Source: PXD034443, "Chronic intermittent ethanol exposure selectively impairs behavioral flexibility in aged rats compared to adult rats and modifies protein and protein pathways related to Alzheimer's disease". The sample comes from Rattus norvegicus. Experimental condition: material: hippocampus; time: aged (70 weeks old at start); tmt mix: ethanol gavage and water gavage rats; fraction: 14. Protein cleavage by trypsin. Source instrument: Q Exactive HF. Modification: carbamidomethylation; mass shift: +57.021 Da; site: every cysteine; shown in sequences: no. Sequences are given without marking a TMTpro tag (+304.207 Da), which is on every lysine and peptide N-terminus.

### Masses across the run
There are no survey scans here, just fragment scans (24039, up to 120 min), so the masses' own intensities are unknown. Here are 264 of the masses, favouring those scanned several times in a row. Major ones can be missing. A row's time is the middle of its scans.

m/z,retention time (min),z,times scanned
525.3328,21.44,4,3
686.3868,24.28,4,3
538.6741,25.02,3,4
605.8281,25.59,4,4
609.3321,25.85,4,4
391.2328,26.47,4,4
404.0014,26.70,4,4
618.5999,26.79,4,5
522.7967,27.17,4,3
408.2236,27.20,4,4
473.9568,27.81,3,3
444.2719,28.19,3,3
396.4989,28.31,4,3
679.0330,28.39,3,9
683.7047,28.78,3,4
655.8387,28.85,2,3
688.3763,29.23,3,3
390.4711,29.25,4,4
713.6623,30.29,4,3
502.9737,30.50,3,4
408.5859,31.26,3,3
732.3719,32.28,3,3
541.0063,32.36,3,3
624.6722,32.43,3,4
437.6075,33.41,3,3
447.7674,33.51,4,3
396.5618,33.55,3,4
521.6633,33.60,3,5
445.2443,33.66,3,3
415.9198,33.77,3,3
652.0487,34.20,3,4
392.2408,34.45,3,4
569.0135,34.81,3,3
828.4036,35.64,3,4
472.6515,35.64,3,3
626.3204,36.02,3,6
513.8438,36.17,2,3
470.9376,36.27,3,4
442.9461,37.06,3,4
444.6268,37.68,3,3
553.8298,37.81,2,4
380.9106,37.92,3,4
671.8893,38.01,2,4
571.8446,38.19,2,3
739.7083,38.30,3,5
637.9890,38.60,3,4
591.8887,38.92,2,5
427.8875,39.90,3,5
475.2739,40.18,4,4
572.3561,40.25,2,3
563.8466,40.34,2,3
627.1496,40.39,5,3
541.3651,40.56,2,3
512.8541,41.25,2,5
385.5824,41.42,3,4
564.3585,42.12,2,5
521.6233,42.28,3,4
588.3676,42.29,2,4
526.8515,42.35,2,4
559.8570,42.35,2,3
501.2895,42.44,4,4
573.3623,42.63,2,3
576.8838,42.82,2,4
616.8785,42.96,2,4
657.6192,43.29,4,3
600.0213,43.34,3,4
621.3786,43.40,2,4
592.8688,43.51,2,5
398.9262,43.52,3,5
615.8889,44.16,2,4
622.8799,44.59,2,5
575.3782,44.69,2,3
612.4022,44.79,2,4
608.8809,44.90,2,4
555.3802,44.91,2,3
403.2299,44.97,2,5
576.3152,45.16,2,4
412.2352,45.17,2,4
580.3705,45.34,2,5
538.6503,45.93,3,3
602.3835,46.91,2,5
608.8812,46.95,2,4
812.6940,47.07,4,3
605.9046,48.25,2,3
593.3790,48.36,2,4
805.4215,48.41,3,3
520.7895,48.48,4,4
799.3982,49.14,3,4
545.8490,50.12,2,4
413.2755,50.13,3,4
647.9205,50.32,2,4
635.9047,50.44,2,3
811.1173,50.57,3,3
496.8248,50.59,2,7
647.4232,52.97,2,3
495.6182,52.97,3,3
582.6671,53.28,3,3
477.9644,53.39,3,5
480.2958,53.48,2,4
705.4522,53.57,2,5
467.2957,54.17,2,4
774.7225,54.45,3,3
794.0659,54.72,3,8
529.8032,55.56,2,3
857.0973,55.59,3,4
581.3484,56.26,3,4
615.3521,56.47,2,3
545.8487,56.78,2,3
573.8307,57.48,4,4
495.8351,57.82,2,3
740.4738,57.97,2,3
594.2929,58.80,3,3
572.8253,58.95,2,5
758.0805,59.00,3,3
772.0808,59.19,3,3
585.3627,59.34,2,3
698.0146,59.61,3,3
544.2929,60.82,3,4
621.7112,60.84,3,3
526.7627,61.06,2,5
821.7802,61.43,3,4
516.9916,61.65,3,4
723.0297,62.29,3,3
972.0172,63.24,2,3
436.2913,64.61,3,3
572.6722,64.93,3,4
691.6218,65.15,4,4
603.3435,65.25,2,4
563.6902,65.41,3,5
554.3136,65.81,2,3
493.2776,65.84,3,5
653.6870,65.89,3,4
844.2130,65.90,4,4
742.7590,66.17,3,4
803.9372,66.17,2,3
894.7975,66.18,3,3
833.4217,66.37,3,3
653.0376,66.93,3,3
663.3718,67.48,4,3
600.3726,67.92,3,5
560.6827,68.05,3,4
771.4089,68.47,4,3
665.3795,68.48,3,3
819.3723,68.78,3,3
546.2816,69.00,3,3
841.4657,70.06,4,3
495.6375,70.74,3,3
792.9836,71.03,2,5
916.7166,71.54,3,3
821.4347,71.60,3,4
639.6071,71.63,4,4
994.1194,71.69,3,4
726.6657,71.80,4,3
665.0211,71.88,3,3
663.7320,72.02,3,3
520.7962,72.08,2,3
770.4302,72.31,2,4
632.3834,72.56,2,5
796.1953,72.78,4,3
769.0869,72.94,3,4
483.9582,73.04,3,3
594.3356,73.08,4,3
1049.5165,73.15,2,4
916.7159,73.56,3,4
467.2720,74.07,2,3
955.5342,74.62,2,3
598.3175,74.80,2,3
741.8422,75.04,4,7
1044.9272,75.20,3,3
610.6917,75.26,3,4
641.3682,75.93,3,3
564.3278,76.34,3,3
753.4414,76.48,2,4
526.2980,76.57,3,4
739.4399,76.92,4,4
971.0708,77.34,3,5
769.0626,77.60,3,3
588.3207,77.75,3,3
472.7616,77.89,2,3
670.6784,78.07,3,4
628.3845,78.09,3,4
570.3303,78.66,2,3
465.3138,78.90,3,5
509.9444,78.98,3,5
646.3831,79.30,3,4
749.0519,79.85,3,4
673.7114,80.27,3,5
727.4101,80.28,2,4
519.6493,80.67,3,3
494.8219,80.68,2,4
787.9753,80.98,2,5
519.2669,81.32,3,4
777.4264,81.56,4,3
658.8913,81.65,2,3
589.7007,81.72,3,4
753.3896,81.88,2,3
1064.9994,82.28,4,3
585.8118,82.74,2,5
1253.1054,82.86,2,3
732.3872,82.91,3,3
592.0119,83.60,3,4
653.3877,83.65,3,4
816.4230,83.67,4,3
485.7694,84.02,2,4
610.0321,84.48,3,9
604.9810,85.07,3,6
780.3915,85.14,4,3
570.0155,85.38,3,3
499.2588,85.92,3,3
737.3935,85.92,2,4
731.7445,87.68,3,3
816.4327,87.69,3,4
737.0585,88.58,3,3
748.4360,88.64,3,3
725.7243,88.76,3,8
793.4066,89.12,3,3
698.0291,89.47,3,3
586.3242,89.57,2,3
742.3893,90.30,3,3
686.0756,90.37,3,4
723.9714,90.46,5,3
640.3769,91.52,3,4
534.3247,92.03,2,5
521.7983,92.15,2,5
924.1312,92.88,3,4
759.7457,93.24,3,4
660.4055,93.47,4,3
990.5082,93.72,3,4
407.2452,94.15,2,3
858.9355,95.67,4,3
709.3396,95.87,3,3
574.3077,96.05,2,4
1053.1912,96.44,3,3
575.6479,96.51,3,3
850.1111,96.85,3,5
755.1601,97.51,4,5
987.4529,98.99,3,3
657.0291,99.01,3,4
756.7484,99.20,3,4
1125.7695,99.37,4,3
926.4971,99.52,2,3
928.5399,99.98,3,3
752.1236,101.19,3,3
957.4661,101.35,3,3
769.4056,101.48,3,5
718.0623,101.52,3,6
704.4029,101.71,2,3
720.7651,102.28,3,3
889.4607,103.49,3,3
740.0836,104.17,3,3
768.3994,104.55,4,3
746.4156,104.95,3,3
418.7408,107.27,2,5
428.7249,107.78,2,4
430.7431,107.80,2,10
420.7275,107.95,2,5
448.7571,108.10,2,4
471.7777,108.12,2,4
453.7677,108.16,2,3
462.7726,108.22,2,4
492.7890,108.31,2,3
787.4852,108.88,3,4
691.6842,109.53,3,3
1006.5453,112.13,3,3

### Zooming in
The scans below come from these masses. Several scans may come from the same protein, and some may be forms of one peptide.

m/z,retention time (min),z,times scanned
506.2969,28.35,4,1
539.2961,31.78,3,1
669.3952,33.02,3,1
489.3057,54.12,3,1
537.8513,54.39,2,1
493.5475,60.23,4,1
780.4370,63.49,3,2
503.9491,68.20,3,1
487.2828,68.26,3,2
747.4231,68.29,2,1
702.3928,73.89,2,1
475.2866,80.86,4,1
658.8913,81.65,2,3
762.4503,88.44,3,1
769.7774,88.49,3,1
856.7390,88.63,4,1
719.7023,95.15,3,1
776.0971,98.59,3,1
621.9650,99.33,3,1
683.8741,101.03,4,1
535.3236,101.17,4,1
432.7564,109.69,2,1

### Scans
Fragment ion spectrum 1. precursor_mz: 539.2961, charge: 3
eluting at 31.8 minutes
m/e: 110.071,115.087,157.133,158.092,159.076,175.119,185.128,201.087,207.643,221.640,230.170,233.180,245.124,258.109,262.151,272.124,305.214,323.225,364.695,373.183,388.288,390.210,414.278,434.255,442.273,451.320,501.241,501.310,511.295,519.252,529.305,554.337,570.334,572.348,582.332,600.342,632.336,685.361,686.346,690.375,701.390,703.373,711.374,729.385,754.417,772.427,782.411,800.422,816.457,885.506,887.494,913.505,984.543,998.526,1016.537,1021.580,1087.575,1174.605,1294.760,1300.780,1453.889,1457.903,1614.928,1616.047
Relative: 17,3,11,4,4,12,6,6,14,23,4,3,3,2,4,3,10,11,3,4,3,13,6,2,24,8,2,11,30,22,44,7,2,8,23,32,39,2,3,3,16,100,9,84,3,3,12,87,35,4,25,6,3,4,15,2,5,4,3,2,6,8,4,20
Labelled peaks: 175.119 [y1 +R], 262.151 [y2 +S], 390.210 [y3 +Q], 519.252 [y4 +E], 632.336 [y5 +L], 703.373 [y6 +A], 816.457 [y7 +I], 887.494 [y8 +A], 1016.537 [y9 +E], 1087.575 [y10 +A], 1174.605 [y11 +S], 442.273 [b1 +H], 221.640 [b1^2+], 529.305 [b2 +S], 600.342 [b3 +A], 729.385 [b4 +E], 800.422 [b5 +A], 913.505 [b6 +I], 984.543 [b7 +A], 158.092 [y1-NH3], 245.124 [y2-NH3], 373.183 [y3-NH3], 501.241 [y4-H2O], 685.361 [y6-H2O], 686.346 [y6-NH3], 998.526 [y9-H2O], 511.295 [b2-H2O], 582.332 [b3-H2O], 711.374 [b4-H2O], 782.411 [b5-H2O], 414.278 [a1], 501.310 [a2], 572.348 [a3], 701.390 [a4], 772.427 [a5], 885.506 [a6], 157.133 [AI-CO internal], 159.076 [SA internal], 185.128 [AI internal], 201.087 [AE internal], 258.109 [EQ internal], 272.124 [AEA internal], 110.071 [immonium H], 305.214 [tag ion]
Suggested sequence: HSAEAIALEQSR
Conf.: secure
From: Euchromatic histone lysine methyltransferase 2 (Ehmt2, A0ABK0L391)

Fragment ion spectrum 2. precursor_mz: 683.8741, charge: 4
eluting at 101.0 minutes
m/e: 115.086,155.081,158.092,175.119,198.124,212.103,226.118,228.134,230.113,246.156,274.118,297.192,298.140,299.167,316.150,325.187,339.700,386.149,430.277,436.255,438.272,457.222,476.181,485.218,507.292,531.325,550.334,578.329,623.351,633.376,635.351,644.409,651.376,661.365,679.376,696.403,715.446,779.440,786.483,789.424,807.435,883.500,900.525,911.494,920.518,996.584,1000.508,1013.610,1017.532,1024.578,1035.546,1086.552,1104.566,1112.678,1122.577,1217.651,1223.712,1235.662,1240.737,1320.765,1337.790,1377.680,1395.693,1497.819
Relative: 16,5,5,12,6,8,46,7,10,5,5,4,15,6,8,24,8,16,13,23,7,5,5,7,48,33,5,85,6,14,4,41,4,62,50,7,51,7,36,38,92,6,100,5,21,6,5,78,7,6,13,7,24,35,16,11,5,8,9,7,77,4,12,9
Labelled peaks: 175.119 [y1 +R], 246.156 [y2 +A], 430.277 [y4 +LA], 531.325 [y5 +T], 644.409 [y6 +L], 715.446 [y7 +A], 786.483 [y8 +A], 900.525 [y9 +N], 1013.610 [y10 +I], 1112.678 [y11 +V], 1240.737 [y12 +Q], 1337.790 [y13 +P], 1497.819 [y14 +C], 436.255 [b1 +M], 507.292 [b2 +A], 578.329 [b3 +A], 679.376 [b4 +T], 807.435 [b5 +Q], 920.518 [b6 +I], 1035.546 [b7 +D], 1122.577 [b8 +S], 1235.662 [b9 +L], 1395.693 [b10 +C], 158.092 [y1-NH3], 883.500 [y9-NH3], 996.584 [y10-NH3], 1223.712 [y12-NH3], 1320.765 [y13-NH3], 661.365 [b4-H2O], 789.424 [b5-H2O], 1017.532 [b7-H2O], 1104.566 [b8-H2O], 1217.651 [b9-H2O], 1377.680 [b10-H2O], 550.334 [a3], 779.440 [a5], 911.494 [parent^3+], 198.124 [PQ-CO internal], 212.103 [TQ-H2O internal], 226.118 [PQ internal], 228.134 [QV internal], 230.113 [TQ internal], 298.140 [IDS-H2O internal], 316.150 [IDS internal], 325.187 [PQV internal], 386.149 [CPQ internal], 438.272 [PQVI internal], 476.181 [DSLC internal], 485.218 [CPQV internal], 623.351 [PQVINA internal]
Suggested sequence: MAATQIDSLCPQVINAALTLAAR
Conf.: secure
From: Catenin alpha-2 (Ctnna2, A0ABK0LEF9)

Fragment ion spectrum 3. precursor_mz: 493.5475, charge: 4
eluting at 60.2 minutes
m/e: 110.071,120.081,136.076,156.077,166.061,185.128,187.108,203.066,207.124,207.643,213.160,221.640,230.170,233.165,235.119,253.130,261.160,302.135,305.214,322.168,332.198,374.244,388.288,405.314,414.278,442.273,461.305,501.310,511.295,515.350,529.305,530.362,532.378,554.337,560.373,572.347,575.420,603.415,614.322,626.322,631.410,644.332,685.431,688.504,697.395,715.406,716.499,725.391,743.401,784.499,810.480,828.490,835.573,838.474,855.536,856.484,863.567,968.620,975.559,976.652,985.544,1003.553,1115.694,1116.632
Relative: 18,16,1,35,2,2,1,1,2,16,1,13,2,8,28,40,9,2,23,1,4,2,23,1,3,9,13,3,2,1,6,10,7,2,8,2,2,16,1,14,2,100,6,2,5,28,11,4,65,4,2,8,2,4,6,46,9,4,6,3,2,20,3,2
Labelled peaks: 156.077 [y1 +H], 253.130 [y2 +P], 685.431 [y3 +K], 784.499 [y4 +V], 855.536 [y5 +A], 968.620 [y6 +L], 1115.694 [y7 +F], 442.273 [b1 +H], 221.640 [b1^2+], 529.305 [b2 +S], 644.332 [b3 +D], 743.401 [b4 +V], 856.484 [b5 +L], 1003.553 [b6 +F], 1116.632 [b7 +L], 235.119 [y2-H2O], 511.295 [b2-H2O], 626.322 [b3-H2O], 725.391 [b4-H2O], 838.474 [b5-H2O], 985.544 [b6-H2O], 414.278 [a1], 501.310 [a2], 715.406 [a4], 828.490 [a5], 975.559 [a6], 185.128 [LA internal], 203.066 [SD internal], 213.160 [VL internal], 233.165 [LF-CO internal], 261.160 [LF internal], 302.135 [SDV internal], 332.198 [FLA internal], 374.244 [LFL internal], 530.362 [KP internal], 532.378 [VK internal], 603.415 [AVK internal], 716.499 [LAVK internal], 110.071 [immonium H], 120.081 [immonium F], 305.214 [tag ion]
Suggested sequence: HSDVLFLAVKPH
Conf.: secure
From: Pyrroline-5-carboxylate reductase 2 (Pycr2, Q6AY23)

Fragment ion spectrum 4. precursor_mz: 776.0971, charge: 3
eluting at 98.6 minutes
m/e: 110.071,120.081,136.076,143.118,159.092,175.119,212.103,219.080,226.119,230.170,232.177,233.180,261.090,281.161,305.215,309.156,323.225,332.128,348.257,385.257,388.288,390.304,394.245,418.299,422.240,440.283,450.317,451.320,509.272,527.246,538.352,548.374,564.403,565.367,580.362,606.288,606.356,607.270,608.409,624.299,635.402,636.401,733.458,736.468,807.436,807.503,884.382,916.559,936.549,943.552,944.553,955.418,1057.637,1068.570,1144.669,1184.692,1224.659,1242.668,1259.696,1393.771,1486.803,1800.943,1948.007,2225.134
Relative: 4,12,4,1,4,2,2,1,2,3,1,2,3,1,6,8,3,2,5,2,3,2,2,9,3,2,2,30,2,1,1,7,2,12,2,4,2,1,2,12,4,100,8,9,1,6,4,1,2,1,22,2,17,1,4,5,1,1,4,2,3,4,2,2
Labelled peaks: 451.320 [y1 +K], 736.468 [y3 +VW], 807.503 [y4 +A], 936.549 [y5 +E], 418.299 [b1 +I], 565.367 [b2 +F], 636.401 [b3 +A], 733.458 [b4 +P], 944.553 [b6 +PN], 1057.637 [b7 +I], 1144.669 [b8 +S], 1259.696 [b9 +D], 1242.668 [b9-NH3], 390.304 [a1], 608.409 [a3], 916.559 [a6], 212.103 [PN internal], 261.090 [ME internal], 309.156 [PPN internal], 332.128 [MEA internal], 422.240 [PPNI internal], 509.272 [PPNIS internal], 527.246 [PNISD internal], 624.299 [PPNISD internal], 120.081 [immonium F], 159.092 [immonium W], 305.215 [tag ion]
Suggested sequence: IFAPPNISDMEAVWK
Conf.: secure
From: Vesicle-associated membrane protein-associated protein A (Vapa, Q9Z270)

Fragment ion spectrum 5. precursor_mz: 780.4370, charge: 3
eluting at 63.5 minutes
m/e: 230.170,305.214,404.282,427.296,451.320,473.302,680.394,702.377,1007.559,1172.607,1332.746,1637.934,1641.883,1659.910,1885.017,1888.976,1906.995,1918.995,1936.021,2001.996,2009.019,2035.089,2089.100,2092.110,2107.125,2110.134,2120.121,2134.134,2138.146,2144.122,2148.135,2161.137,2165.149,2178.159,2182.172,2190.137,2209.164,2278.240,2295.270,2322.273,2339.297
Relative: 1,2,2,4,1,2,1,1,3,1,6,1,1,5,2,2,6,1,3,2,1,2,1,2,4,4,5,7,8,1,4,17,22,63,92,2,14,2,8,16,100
Labelled peaks: none
Suggested sequence: unassigned

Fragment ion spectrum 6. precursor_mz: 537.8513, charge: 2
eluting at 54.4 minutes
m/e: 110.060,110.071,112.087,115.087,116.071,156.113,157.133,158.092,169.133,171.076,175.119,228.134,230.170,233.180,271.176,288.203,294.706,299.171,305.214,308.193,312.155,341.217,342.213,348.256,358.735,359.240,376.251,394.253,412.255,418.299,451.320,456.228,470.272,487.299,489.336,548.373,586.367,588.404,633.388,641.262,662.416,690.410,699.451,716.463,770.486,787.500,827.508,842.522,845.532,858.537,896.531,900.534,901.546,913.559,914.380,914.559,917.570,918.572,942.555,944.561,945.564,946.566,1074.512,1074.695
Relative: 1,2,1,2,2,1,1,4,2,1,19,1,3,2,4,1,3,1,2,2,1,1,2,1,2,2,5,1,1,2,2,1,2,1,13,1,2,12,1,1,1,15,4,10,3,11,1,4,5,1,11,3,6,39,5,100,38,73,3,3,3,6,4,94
Labelled peaks: 175.119 [y1 +R], 288.203 [y2 +L], 359.240 [y3 +A], 487.299 [y4 +Q], 586.367 [y5 +V], 699.451 [y6 +L], 376.251 [b1 +A], 489.336 [b2 +L], 588.404 [b3 +V], 716.463 [b4 +Q], 787.500 [b5 +A], 158.092 [y1-NH3], 271.176 [y2-NH3], 342.213 [y3-NH3], 470.272 [y4-NH3], 348.256 [a1], 1074.695 [parent], 112.087 [immonium R-NH3], 305.214 [tag ion]
Suggested sequence: ALVQALR
Conf.: secure
From: Calcium-independent phospholipase A2-gamma (Pnpla8, D3ZRC4)

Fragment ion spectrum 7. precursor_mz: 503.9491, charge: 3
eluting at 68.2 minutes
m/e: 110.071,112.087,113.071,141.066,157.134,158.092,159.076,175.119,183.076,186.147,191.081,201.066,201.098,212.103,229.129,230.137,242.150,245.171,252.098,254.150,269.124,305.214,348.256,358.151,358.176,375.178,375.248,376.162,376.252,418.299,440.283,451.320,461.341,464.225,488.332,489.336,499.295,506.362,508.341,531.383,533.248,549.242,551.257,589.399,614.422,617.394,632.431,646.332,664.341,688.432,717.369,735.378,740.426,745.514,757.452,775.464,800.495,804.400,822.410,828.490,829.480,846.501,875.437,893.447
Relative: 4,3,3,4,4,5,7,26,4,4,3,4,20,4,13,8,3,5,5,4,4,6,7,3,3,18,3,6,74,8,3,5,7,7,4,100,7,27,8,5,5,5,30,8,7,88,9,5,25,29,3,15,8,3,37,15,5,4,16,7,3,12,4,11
Labelled peaks: 175.119 [y1 +R], 464.225 [y3 +AW(diox)], 551.257 [y4 +S], 664.341 [y5 +L], 735.378 [y6 +A], 822.410 [y7 +S], 893.447 [y8 +A], 376.252 [b1 +A], 489.336 [b2 +L], 617.394 [b3 +Q], 688.432 [b4 +A], 775.464 [b5 +S], 846.501 [b6 +A], 158.092 [y1-NH3], 375.178 [y2-H2O], 376.162 [y2-NH3], 533.248 [y4-H2O], 646.332 [y5-H2O], 717.369 [y6-H2O], 804.400 [y7-H2O], 875.437 [y8-H2O], 757.452 [b5-H2O], 828.490 [b6-H2O], 829.480 [b6-NH3], 348.256 [a1], 461.341 [a2], 589.399 [a3], 141.066 [AS-H2O internal], 159.076 [AS internal], 242.150 [LQ internal], 112.087 [immonium R-NH3], 305.214 [tag ion]
Suggested sequence: ALQASALSAW(diox)R
Conf.: probable
From: Fructose-bisphosphate aldolase C (Aldoc, P09117)

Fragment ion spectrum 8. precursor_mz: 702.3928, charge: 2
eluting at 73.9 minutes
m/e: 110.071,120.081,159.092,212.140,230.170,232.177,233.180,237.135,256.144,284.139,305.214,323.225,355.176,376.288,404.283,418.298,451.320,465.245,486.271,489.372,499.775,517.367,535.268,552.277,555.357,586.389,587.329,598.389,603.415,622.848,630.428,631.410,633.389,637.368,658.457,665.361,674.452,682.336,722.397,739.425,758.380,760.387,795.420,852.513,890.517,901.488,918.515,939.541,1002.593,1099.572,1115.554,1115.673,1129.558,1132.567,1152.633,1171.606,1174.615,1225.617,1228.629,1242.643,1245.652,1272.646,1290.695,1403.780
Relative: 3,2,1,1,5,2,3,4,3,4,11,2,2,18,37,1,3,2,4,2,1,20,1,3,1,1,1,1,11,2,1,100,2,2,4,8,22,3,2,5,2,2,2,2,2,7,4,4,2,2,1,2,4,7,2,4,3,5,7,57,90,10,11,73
Labelled peaks: 486.271 [y4], 739.425 [y6 +PR], 852.513 [y7 +L], 939.541 [y8 +S], 465.245 [b1 +C], 552.277 [b2 +S], 665.361 [b3 +L], 918.515 [b5 +PR], 722.397 [y6-NH3], 901.488 [b5-NH3], 499.775 [b6-NH3^2+], 637.368 [a3], 890.517 [a5], 1403.780 [parent], 159.092 [immonium W], 305.214 [tag ion]
Suggested sequence: CSLPRPWAL
Conf.: uncertain
From: Fructose-bisphosphate aldolase C (Aldoc, P09117), if the peptide is right

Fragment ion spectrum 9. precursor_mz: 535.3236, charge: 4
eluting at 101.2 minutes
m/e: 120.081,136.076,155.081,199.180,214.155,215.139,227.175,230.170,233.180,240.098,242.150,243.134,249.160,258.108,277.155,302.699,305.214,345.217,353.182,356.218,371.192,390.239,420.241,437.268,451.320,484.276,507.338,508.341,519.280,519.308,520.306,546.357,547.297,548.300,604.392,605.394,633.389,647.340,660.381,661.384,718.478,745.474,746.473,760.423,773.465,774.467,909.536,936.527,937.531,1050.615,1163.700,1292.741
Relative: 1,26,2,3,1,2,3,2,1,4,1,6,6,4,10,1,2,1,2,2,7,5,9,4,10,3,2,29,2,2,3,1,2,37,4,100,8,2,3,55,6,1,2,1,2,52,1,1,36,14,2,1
Labelled peaks: 451.320 [y1 +K], 508.341 [y2 +G], 605.394 [y3 +P], 718.478 [y4 +L], 420.241 [b1 +D], 548.300 [b2 +Q], 661.384 [b3 +L], 774.467 [b4 +I], 937.531 [b5 +Y], 1050.615 [b6 +L], 1163.700 [b7 +L], 1292.741 [b8 +E], 520.306 [a2], 633.389 [a3], 746.473 [a4], 909.536 [a5], 155.081 [PG internal], 199.180 [LI-CO internal], 214.155 [QL-CO internal], 215.139 [LE-CO internal], 227.175 [LI internal], 240.098 [EQ-H2O internal], 242.150 [QL internal], 243.134 [LE internal], 249.160 [IY-CO internal], 258.108 [EQ internal], 277.155 [IY internal], 353.182 [LEQ-H2O internal], 356.218 [LLE internal], 371.192 [LEQ internal], 390.239 [LIY internal], 484.276 [LLEQ internal], 519.280 [YLLE internal], 136.076 [immonium Y], 305.214 [tag ion]
Suggested sequence: DQLIYLLEQLPGK
Conf.: secure
From: Vacuolar protein sorting-associated protein 33B (Vps33b, Q63616)

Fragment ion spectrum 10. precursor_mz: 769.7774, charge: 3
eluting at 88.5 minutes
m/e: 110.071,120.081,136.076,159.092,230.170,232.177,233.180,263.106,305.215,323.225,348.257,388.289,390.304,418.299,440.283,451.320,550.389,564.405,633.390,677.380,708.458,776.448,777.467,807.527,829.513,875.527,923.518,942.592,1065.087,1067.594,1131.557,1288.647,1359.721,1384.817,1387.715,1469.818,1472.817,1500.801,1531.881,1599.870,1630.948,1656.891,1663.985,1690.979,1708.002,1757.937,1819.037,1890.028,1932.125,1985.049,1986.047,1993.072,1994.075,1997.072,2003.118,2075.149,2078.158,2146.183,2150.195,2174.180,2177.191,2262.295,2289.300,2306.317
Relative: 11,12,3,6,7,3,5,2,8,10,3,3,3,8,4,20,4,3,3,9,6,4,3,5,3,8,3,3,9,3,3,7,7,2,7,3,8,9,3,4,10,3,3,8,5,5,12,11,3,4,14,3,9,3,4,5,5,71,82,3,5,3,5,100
Labelled peaks: none
Suggested sequence: no peptide assigned

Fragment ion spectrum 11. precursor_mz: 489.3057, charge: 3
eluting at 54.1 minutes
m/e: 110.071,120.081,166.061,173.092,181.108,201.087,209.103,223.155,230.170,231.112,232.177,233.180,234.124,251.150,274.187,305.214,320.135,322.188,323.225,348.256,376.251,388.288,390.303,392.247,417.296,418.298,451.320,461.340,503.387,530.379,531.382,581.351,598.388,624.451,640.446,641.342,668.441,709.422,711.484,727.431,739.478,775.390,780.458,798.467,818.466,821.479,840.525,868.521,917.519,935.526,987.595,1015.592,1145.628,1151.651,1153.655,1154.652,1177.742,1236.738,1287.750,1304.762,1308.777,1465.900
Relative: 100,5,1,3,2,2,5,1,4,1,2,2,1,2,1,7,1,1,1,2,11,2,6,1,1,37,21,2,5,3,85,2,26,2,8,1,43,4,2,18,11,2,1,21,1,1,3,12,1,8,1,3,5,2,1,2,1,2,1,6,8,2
Labelled peaks: 451.320 [y1 +K], 598.388 [y2 +F], 727.431 [y3 +E], 798.467 [y4 +A], 935.526 [y5 +H], 418.298 [b1 +L], 531.382 [b2 +L], 668.441 [b3 +H], 739.478 [b4 +A], 868.521 [b5 +E], 1015.592 [b6 +F], 709.422 [y3-H2O], 780.458 [y4-H2O], 917.519 [y5-H2O], 390.303 [a1], 503.387 [a2], 640.446 [a3], 711.484 [a4], 840.525 [a5], 987.595 [a6], 1465.900 [parent], 173.092 [AE-CO internal], 181.108 [HA-CO internal], 201.087 [AE internal], 209.103 [HA internal], 223.155 [LH-CO internal], 251.150 [LH internal], 322.188 [LHA internal], 110.071 [immonium H], 120.081 [immonium F], 305.214 [tag ion]
Suggested sequence: LLHAEFK
Conf.: secure
From: S-phase cyclin A-associated protein in the ER (Scaper, A0ABK0M1U7)

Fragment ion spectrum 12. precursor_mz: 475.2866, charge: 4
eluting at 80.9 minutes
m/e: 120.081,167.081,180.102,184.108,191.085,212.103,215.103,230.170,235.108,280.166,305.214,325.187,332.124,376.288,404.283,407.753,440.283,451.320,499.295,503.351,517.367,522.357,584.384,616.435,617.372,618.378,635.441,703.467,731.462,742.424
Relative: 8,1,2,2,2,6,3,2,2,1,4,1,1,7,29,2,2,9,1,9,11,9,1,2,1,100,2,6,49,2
Labelled peaks: 451.320 [y1 +K], 522.357 [y2 +A], 635.441 [y3 +I], 404.283 [b1 +V], 517.367 [b2 +I], 616.435 [b3 +V], 731.462 [b4 +D], 376.288 [a1], 703.467 [a4], 184.108 [PN-CO internal], 212.103 [PN internal], 215.103 [VD internal], 235.108 [FS internal], 325.187 [PNI internal], 120.081 [immonium F], 305.214 [tag ion]
Suggested sequence: VIVDFSSPNIAK
Conf.: secure
From: Arginine--tRNA ligase, cytoplasmic (Rars1, P40329)

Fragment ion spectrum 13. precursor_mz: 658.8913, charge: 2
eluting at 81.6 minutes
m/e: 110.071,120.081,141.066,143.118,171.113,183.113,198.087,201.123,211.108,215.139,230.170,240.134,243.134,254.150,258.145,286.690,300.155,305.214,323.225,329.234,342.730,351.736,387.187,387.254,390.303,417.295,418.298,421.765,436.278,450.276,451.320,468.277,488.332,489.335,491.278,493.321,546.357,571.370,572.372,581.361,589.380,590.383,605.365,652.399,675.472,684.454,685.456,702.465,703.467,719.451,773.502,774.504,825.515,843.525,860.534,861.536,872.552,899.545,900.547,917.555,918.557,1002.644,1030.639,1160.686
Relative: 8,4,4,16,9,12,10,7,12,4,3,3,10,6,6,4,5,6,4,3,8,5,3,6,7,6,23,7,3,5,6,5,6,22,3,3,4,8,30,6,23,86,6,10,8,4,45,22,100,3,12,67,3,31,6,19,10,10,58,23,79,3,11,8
Labelled peaks: none
Suggested sequence: unidentified

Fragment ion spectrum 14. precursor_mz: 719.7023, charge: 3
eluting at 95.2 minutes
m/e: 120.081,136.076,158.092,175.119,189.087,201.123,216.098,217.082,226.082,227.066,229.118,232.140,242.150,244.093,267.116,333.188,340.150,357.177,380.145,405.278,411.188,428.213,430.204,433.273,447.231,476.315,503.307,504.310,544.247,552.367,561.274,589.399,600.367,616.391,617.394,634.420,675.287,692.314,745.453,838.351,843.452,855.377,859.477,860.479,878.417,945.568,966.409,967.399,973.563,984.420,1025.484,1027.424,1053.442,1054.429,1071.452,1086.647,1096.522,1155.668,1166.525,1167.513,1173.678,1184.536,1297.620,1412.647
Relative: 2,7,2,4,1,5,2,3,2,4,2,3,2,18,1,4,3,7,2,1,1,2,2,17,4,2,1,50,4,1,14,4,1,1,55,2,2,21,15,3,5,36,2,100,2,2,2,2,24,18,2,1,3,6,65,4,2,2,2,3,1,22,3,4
Labelled peaks: 175.119 [y1 +R], 232.140 [y2 +G], 333.188 [y3 +T], 447.231 [y4 +N], 561.274 [y5 +N], 692.314 [y6 +M], 855.377 [y7 +Y], 984.420 [y8 +E], 1071.452 [y9 +S], 1184.536 [y10 +L], 1297.620 [y11 +L], 1412.647 [y12 +D], 433.273 [b1 +Q], 504.310 [b2 +A], 617.394 [b3 +L], 745.453 [b4 +Q], 860.479 [b5 +D], 973.563 [b6 +L], 1086.647 [b7 +L], 1173.678 [b8 +S], 158.092 [y1-NH3], 430.204 [y4-NH3], 544.247 [y5-NH3], 675.287 [y6-NH3], 838.351 [y7-NH3], 966.409 [y8-H2O], 967.399 [y8-NH3], 1053.442 [y9-H2O], 1054.429 [y9-NH3], 1166.525 [y10-H2O], 1167.513 [y10-NH3], 600.367 [b3-NH3], 843.452 [b5-NH3], 1155.668 [b8-H2O], 405.278 [a1], 476.315 [a2], 589.399 [a3], 945.568 [a6], 189.087 [SE-CO internal], 201.123 [LS internal], 216.098 [NT internal], 217.082 [SE internal], 229.118 [DL internal], 242.150 [LQ internal], 244.093 [QD internal], 357.177 [LQD internal], 380.145 [SEY internal], 428.213 [ALQD internal], 136.076 [immonium Y]
Suggested sequence: QALQDLLSEYMNNTGR
Conf.: secure
From: Catenin alpha-2 (Ctnna2, A0ABK0LEF9)

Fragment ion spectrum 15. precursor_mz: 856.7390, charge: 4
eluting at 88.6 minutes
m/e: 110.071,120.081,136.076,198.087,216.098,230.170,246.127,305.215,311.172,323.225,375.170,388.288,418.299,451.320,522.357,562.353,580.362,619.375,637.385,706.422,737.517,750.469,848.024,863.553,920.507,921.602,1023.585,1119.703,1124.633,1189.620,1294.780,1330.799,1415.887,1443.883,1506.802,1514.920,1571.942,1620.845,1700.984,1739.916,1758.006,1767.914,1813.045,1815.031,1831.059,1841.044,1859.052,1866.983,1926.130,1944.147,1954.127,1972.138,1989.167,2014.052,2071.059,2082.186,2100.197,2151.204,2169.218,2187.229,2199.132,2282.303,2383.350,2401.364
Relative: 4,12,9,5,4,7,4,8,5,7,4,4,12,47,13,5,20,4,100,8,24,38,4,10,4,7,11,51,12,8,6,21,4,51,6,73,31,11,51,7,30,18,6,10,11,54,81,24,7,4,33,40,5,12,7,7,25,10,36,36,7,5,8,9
Labelled peaks: 451.320 [y1 +K], 580.362 [y2 +E], 637.385 [y3 +G], 750.469 [y4 +I], 863.553 [y5 +L], 1023.585 [y6 +C], 1124.633 [y7 +T], 737.517 [b1 +K], 921.602 [b3 +PS], 1119.703 [b5 +PT], 1330.799 [b8 +PGG], 1443.883 [b9 +L], 1514.920 [b10 +A], 1571.942 [b11 +G], 1700.984 [b12 +E], 1758.006 [b13 +G], 1859.052 [b14 +T], 1972.138 [b15 +L], 2100.197 [b16 +Q], 2187.229 [b17 +S], 2401.364 [b19 +LT], 562.353 [y2-H2O], 619.375 [y3-H2O], 1841.044 [b14-H2O], 1954.127 [b15-H2O], 2082.186 [b16-H2O], 2169.218 [b17-H2O], 2282.303 [b18-H2O], 2383.350 [b19-H2O], 1415.887 [a9], 1831.059 [a14], 1944.147 [a15], 198.087 [QS-H2O internal], 216.098 [QS internal], 375.170 [LTC internal], 305.215 [tag ion]
Suggested sequence: KPSPTPGGLAGEGTLQSLTCLIGEK
Conf.: secure
From: Activated CDC42 kinase 1 (Tnk2, Q5U2X5)

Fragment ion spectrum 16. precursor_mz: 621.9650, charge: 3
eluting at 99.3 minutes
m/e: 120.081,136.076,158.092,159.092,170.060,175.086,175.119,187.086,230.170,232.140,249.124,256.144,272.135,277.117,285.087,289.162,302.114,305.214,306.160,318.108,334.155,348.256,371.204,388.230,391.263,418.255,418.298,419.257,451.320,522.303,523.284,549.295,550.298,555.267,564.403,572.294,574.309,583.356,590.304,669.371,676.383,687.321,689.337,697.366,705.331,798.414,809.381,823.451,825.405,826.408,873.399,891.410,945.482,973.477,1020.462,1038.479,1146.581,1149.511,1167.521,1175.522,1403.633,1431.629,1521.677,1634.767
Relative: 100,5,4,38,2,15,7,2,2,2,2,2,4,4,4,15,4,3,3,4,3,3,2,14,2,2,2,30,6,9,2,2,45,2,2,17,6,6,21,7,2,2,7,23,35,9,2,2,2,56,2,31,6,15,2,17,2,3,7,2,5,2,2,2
Labelled peaks: 175.119 [y1 +R], 232.140 [y2 +G], 289.162 [y3 +G], 388.230 [y4 +V], 590.304 [y5 +W(ox)], 705.331 [y6 +D], 891.410 [y7 +W], 1038.479 [y8 +F], 1167.521 [y9 +E], 419.257 [b1 +N], 550.298 [b2 +M], 697.366 [b3 +F], 826.408 [b4 +E], 973.477 [b5 +F], 158.092 [y1-NH3], 272.135 [y3-NH3], 371.204 [y4-NH3], 687.321 [y6-H2O], 873.399 [y7-H2O], 1020.462 [y8-H2O], 1149.511 [y9-H2O], 809.381 [b4-NH3], 391.263 [a1], 522.303 [a2], 669.371 [a3], 798.414 [a4], 945.482 [a5], 249.124 [FE-CO internal], 277.117 [FE internal], 302.114 [WD internal], 306.160 [FW-CO internal], 318.108 [DW(ox) internal], 334.155 [FW internal], 120.081 [immonium F], 159.092 [immonium W], 305.214 [tag ion]
Suggested sequence: NMFEFWDW(ox)VGGR
Conf.: secure
From: Glucose-6-phosphate isomerase (Gpi, Q6P6V0)

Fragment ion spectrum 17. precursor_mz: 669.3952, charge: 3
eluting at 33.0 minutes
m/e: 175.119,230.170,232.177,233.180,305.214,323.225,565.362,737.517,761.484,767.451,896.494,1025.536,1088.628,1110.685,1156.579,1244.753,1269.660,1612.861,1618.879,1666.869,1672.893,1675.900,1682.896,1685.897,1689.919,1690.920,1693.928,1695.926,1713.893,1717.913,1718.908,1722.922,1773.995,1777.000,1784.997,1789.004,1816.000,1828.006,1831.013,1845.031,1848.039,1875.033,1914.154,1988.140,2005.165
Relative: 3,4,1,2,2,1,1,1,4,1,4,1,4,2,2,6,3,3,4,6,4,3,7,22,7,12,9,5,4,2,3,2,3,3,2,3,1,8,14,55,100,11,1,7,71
Labelled peaks: 175.119 [y1 +R], 767.451 [y3 +CK], 896.494 [y4 +E], 1025.536 [y5 +E], 1156.579 [y6 +M], 1269.660 [y7 +L], 737.517 [b1 +K], 1110.685 [b4 +LME], 305.214 [tag ion]
Suggested sequence: KLMEECKR
Conf.: probable
From: Vesicle-associated membrane protein-associated protein A (Vapa, Q9Z270)

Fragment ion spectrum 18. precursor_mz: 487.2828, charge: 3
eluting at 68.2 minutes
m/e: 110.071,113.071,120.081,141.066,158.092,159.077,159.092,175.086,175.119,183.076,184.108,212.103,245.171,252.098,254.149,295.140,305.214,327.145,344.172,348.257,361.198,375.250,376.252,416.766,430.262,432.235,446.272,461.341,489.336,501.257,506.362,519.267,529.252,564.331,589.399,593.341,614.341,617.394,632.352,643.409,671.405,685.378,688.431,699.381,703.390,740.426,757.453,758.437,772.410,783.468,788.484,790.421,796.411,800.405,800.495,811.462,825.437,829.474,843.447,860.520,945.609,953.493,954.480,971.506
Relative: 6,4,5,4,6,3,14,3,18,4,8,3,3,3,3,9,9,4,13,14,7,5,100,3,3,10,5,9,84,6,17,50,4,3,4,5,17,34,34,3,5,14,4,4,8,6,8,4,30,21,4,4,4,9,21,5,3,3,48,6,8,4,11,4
Relative to scan 7, the neutral mass is about 50.00 Da lighter. Shared peaks include that scan's b1, b2, b3, b4 and y1. Moved by the same mass: that scan's y7 to 772.410, y8 to 843.447.
Labelled peaks: 175.119 [y1 +R], 361.198 [y2 +W], 432.235 [y3 +A], 519.267 [y4 +S], 632.352 [y5 +L], 703.390 [y6 +A], 772.410 [y7 +S(-h2o)], 843.447 [y8 +A], 971.506 [y9 +Q], 376.252 [b1 +A], 489.336 [b2 +L], 617.394 [b3 +Q], 688.431 [b4 +A], 757.453 [b5 +S(-h2o)], 158.092 [y1-NH3], 344.172 [y2-NH3], 501.257 [y4-H2O], 614.341 [y5-H2O], 685.378 [y6-H2O], 825.437 [y8-H2O], 953.493 [y9-H2O], 954.480 [y9-NH3], 671.405 [b4-NH3], 740.426 [b5-NH3], 811.462 [b6-NH3], 348.257 [a1], 461.341 [a2], 589.399 [a3], 113.071 [AS(-h2o)-CO internal], 141.066 [AS(-h2o) internal], 159.077 [SA internal], 212.103 [AS(-h2o)A internal], 254.149 [S(-h2o)AL internal], 159.092 [immonium W], 305.214 [tag ion]
Suggested sequence: ALQAS(-h2o)ALSAWR
Conf.: probable
From: Fructose-bisphosphate aldolase C (Aldoc, P09117)

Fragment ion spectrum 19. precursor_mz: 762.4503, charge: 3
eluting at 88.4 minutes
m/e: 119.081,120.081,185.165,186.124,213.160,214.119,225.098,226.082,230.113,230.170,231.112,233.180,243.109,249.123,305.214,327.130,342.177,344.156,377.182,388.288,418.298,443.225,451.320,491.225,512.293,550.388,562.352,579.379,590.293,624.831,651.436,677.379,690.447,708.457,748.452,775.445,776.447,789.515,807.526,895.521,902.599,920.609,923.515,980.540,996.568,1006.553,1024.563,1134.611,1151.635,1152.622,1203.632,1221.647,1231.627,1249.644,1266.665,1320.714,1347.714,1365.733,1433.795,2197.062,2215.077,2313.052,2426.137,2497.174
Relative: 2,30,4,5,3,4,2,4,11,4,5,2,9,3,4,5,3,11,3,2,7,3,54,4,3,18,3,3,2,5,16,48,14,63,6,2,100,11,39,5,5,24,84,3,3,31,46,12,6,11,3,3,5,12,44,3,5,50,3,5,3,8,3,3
Labelled peaks: 451.320 [y1 +K], 550.388 [y2 +V], 651.436 [y3 +T], 708.457 [y4 +G], 807.526 [y5 +V], 920.609 [y6 +I], 418.298 [b1 +L], 562.352 [b3 +GS], 677.379 [b4 +D], 776.447 [b5 +V], 923.515 [b6 +F], 1024.563 [b7 +T], 1152.622 [b8 +Q], 1266.665 [b9 +N], 1365.733 [b10 +V], 690.447 [y4-H2O], 789.515 [y5-H2O], 902.599 [y6-H2O], 1006.553 [b7-H2O], 1134.611 [b8-H2O], 1249.644 [b9-NH3], 1347.714 [b10-H2O], 748.452 [a5], 895.521 [a6], 996.568 [a7], 185.165 [VI-CO internal], 186.124 [NV-CO internal], 213.160 [VI internal], 214.119 [NV internal], 230.113 [TQ internal], 231.112 [FT-H2O internal], 243.109 [QN internal], 249.123 [FT internal], 342.177 [QNV internal], 344.156 [TQN internal], 377.182 [FTQ internal], 443.225 [TQNV internal], 491.225 [FTQN internal], 120.081 [immonium F], 305.214 [tag ion]
Suggested sequence: LGSDVFTQNVIVGTVK
Conf.: secure
From: Calcium-independent phospholipase A2-gamma (Pnpla8, D3ZRC4)

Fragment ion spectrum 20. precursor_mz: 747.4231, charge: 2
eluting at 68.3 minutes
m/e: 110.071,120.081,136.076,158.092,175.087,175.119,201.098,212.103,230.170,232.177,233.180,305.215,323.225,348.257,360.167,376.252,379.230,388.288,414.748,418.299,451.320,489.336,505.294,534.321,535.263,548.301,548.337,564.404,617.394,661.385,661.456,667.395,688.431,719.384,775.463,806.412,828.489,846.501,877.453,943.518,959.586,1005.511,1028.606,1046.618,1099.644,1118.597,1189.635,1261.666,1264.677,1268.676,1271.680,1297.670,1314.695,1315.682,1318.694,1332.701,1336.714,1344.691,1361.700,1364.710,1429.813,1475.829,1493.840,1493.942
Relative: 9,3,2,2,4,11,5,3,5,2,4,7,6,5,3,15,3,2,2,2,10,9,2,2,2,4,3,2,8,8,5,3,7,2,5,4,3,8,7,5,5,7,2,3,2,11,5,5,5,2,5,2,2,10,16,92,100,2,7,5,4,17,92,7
Against scan 7, the neutral mass is about 15.99 Da lighter. Recurring here: scan 7's b1, b2, b3, b4, b5, b6 and y1. Moved by the same mass: scan 7's y4 to 535.263, y6 to 719.384, y7 to 806.412, y8 to 877.453.
Labelled peaks: 175.119 [y1 +R], 535.263 [y4 +SAW(ox)], 719.384 [y6 +AL], 806.412 [y7 +S], 877.453 [y8 +A], 1005.511 [y9 +Q], 1118.597 [y10 +L], 376.252 [b1 +A], 489.336 [b2 +L], 617.394 [b3 +Q], 688.431 [b4 +A], 775.463 [b5 +S], 846.501 [b6 +A], 959.586 [b7 +L], 1046.618 [b8 +S], 158.092 [y1-NH3], 360.167 [y2-NH3], 828.489 [b6-H2O], 1028.606 [b8-H2O], 1099.644 [b9-H2O], 348.257 [a1], 1493.840 [parent], 305.215 [tag ion]
Suggested sequence: ALQASALSAW(ox)R
Conf.: favoured
From: Fructose-bisphosphate aldolase C (Aldoc, P09117), if the peptide is right

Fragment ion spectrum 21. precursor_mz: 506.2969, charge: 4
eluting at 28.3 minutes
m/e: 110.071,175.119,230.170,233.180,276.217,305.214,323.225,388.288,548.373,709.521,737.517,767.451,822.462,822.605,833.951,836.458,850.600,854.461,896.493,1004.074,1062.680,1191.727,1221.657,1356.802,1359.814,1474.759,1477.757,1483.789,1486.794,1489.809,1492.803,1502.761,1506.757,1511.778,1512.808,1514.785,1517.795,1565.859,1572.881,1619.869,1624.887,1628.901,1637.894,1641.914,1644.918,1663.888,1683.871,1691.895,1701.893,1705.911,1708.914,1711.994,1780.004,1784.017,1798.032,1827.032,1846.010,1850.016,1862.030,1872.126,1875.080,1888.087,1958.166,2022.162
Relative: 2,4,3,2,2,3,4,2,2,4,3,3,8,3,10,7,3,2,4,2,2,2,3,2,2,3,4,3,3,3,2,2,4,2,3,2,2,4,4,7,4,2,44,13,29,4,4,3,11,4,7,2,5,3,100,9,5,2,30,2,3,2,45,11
Compared with scan 17, the neutral mass is about 15.99 Da heavier. The peaks in common include that scan's b1, y1, y3 and y4.
Labelled peaks: 175.119 [y1 +R], 767.451 [y3 +CK], 896.493 [y4 +E], 737.517 [b1 +K], 850.600 [b2 +L], 1221.657 [y7-CH4SO], 1062.680 [b4-CH4SO], 1191.727 [b5-CH4SO], 709.521 [a1], 822.605 [a2], 2022.162 [parent], 305.214 [tag ion]
Suggested sequence: KLM(ox)EECKR
Conf.: probable
From: Vesicle-associated membrane protein-associated protein A (Vapa, Q9Z270)

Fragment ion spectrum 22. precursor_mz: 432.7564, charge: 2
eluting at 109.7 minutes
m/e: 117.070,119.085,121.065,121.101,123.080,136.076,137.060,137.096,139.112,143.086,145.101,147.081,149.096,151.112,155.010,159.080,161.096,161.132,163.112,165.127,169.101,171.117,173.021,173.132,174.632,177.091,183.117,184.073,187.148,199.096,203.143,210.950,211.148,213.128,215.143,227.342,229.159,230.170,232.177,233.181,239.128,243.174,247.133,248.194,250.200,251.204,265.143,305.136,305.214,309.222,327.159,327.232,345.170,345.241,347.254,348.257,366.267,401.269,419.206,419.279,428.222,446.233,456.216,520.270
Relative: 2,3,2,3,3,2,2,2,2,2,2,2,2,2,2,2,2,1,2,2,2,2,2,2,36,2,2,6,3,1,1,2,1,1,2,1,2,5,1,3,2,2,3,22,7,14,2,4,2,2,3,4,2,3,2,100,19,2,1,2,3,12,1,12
Labelled peaks: none
Suggested sequence: none found

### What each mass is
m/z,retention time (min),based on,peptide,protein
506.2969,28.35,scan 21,KLM(ox)EECKR,Vapa
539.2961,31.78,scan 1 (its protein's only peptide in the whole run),HSAEAIALEQSR,Ehmt2 (rests on one peptide)
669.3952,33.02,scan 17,KLMEECKR,Vapa
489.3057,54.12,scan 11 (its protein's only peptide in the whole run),LLHAEFK,Scaper (rests on one peptide)
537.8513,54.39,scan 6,ALVQALR,Pnpla8
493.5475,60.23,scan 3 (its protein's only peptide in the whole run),HSDVLFLAVKPH,Pycr2 (rests on one peptide)
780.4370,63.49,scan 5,not assigned,-
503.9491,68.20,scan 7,ALQASALSAW(diox)R,Aldoc
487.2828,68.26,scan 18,ALQAS(-h2o)ALSAWR,Aldoc
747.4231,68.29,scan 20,ALQASALSAW(ox)R (uncertain),"Aldoc, if the peptide is right"
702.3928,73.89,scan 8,CSLPRPWAL (uncertain),"Aldoc, if the peptide is right"
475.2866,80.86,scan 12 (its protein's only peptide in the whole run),VIVDFSSPNIAK,Rars1 (rests on one peptide)
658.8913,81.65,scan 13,not assigned,-
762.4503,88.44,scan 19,LGSDVFTQNVIVGTVK,Pnpla8
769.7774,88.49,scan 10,not assigned,-
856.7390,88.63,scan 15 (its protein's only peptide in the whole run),KPSPTPGGLAGEGTLQSLTCLIGEK,Tnk2 (rests on one peptide)
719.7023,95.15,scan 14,QALQDLLSEYMNNTGR,Ctnna2
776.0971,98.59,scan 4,IFAPPNISDMEAVWK,Vapa
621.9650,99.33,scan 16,NMFEFWDW(ox)VGGR,Gpi
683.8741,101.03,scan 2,MAATQIDSLCPQVINAALTLAAR,Ctnna2
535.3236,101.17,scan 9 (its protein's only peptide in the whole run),DQLIYLLEQLPGK,Vps33b (rests on one peptide)
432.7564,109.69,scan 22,not assigned,-

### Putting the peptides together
- Scans 2 and 14: 2 peptides of Catenin alpha-2 (Ctnna2, A0ABK0LEF9). These scans cover residues 353-368 and 463-485 of its 918 residues.
- Scans 4, 17 and 21: 2 peptides of Vesicle-associated membrane protein-associated protein A (Vapa, Q9Z270). These scans cover residues 100-114 and 174-181 of its 249 residues.
- Scans 6 and 19: 2 peptides of Calcium-independent phospholipase A2-gamma (Pnpla8, D3ZRC4). These scans cover residues 359-365 and 503-518 of its 776 residues.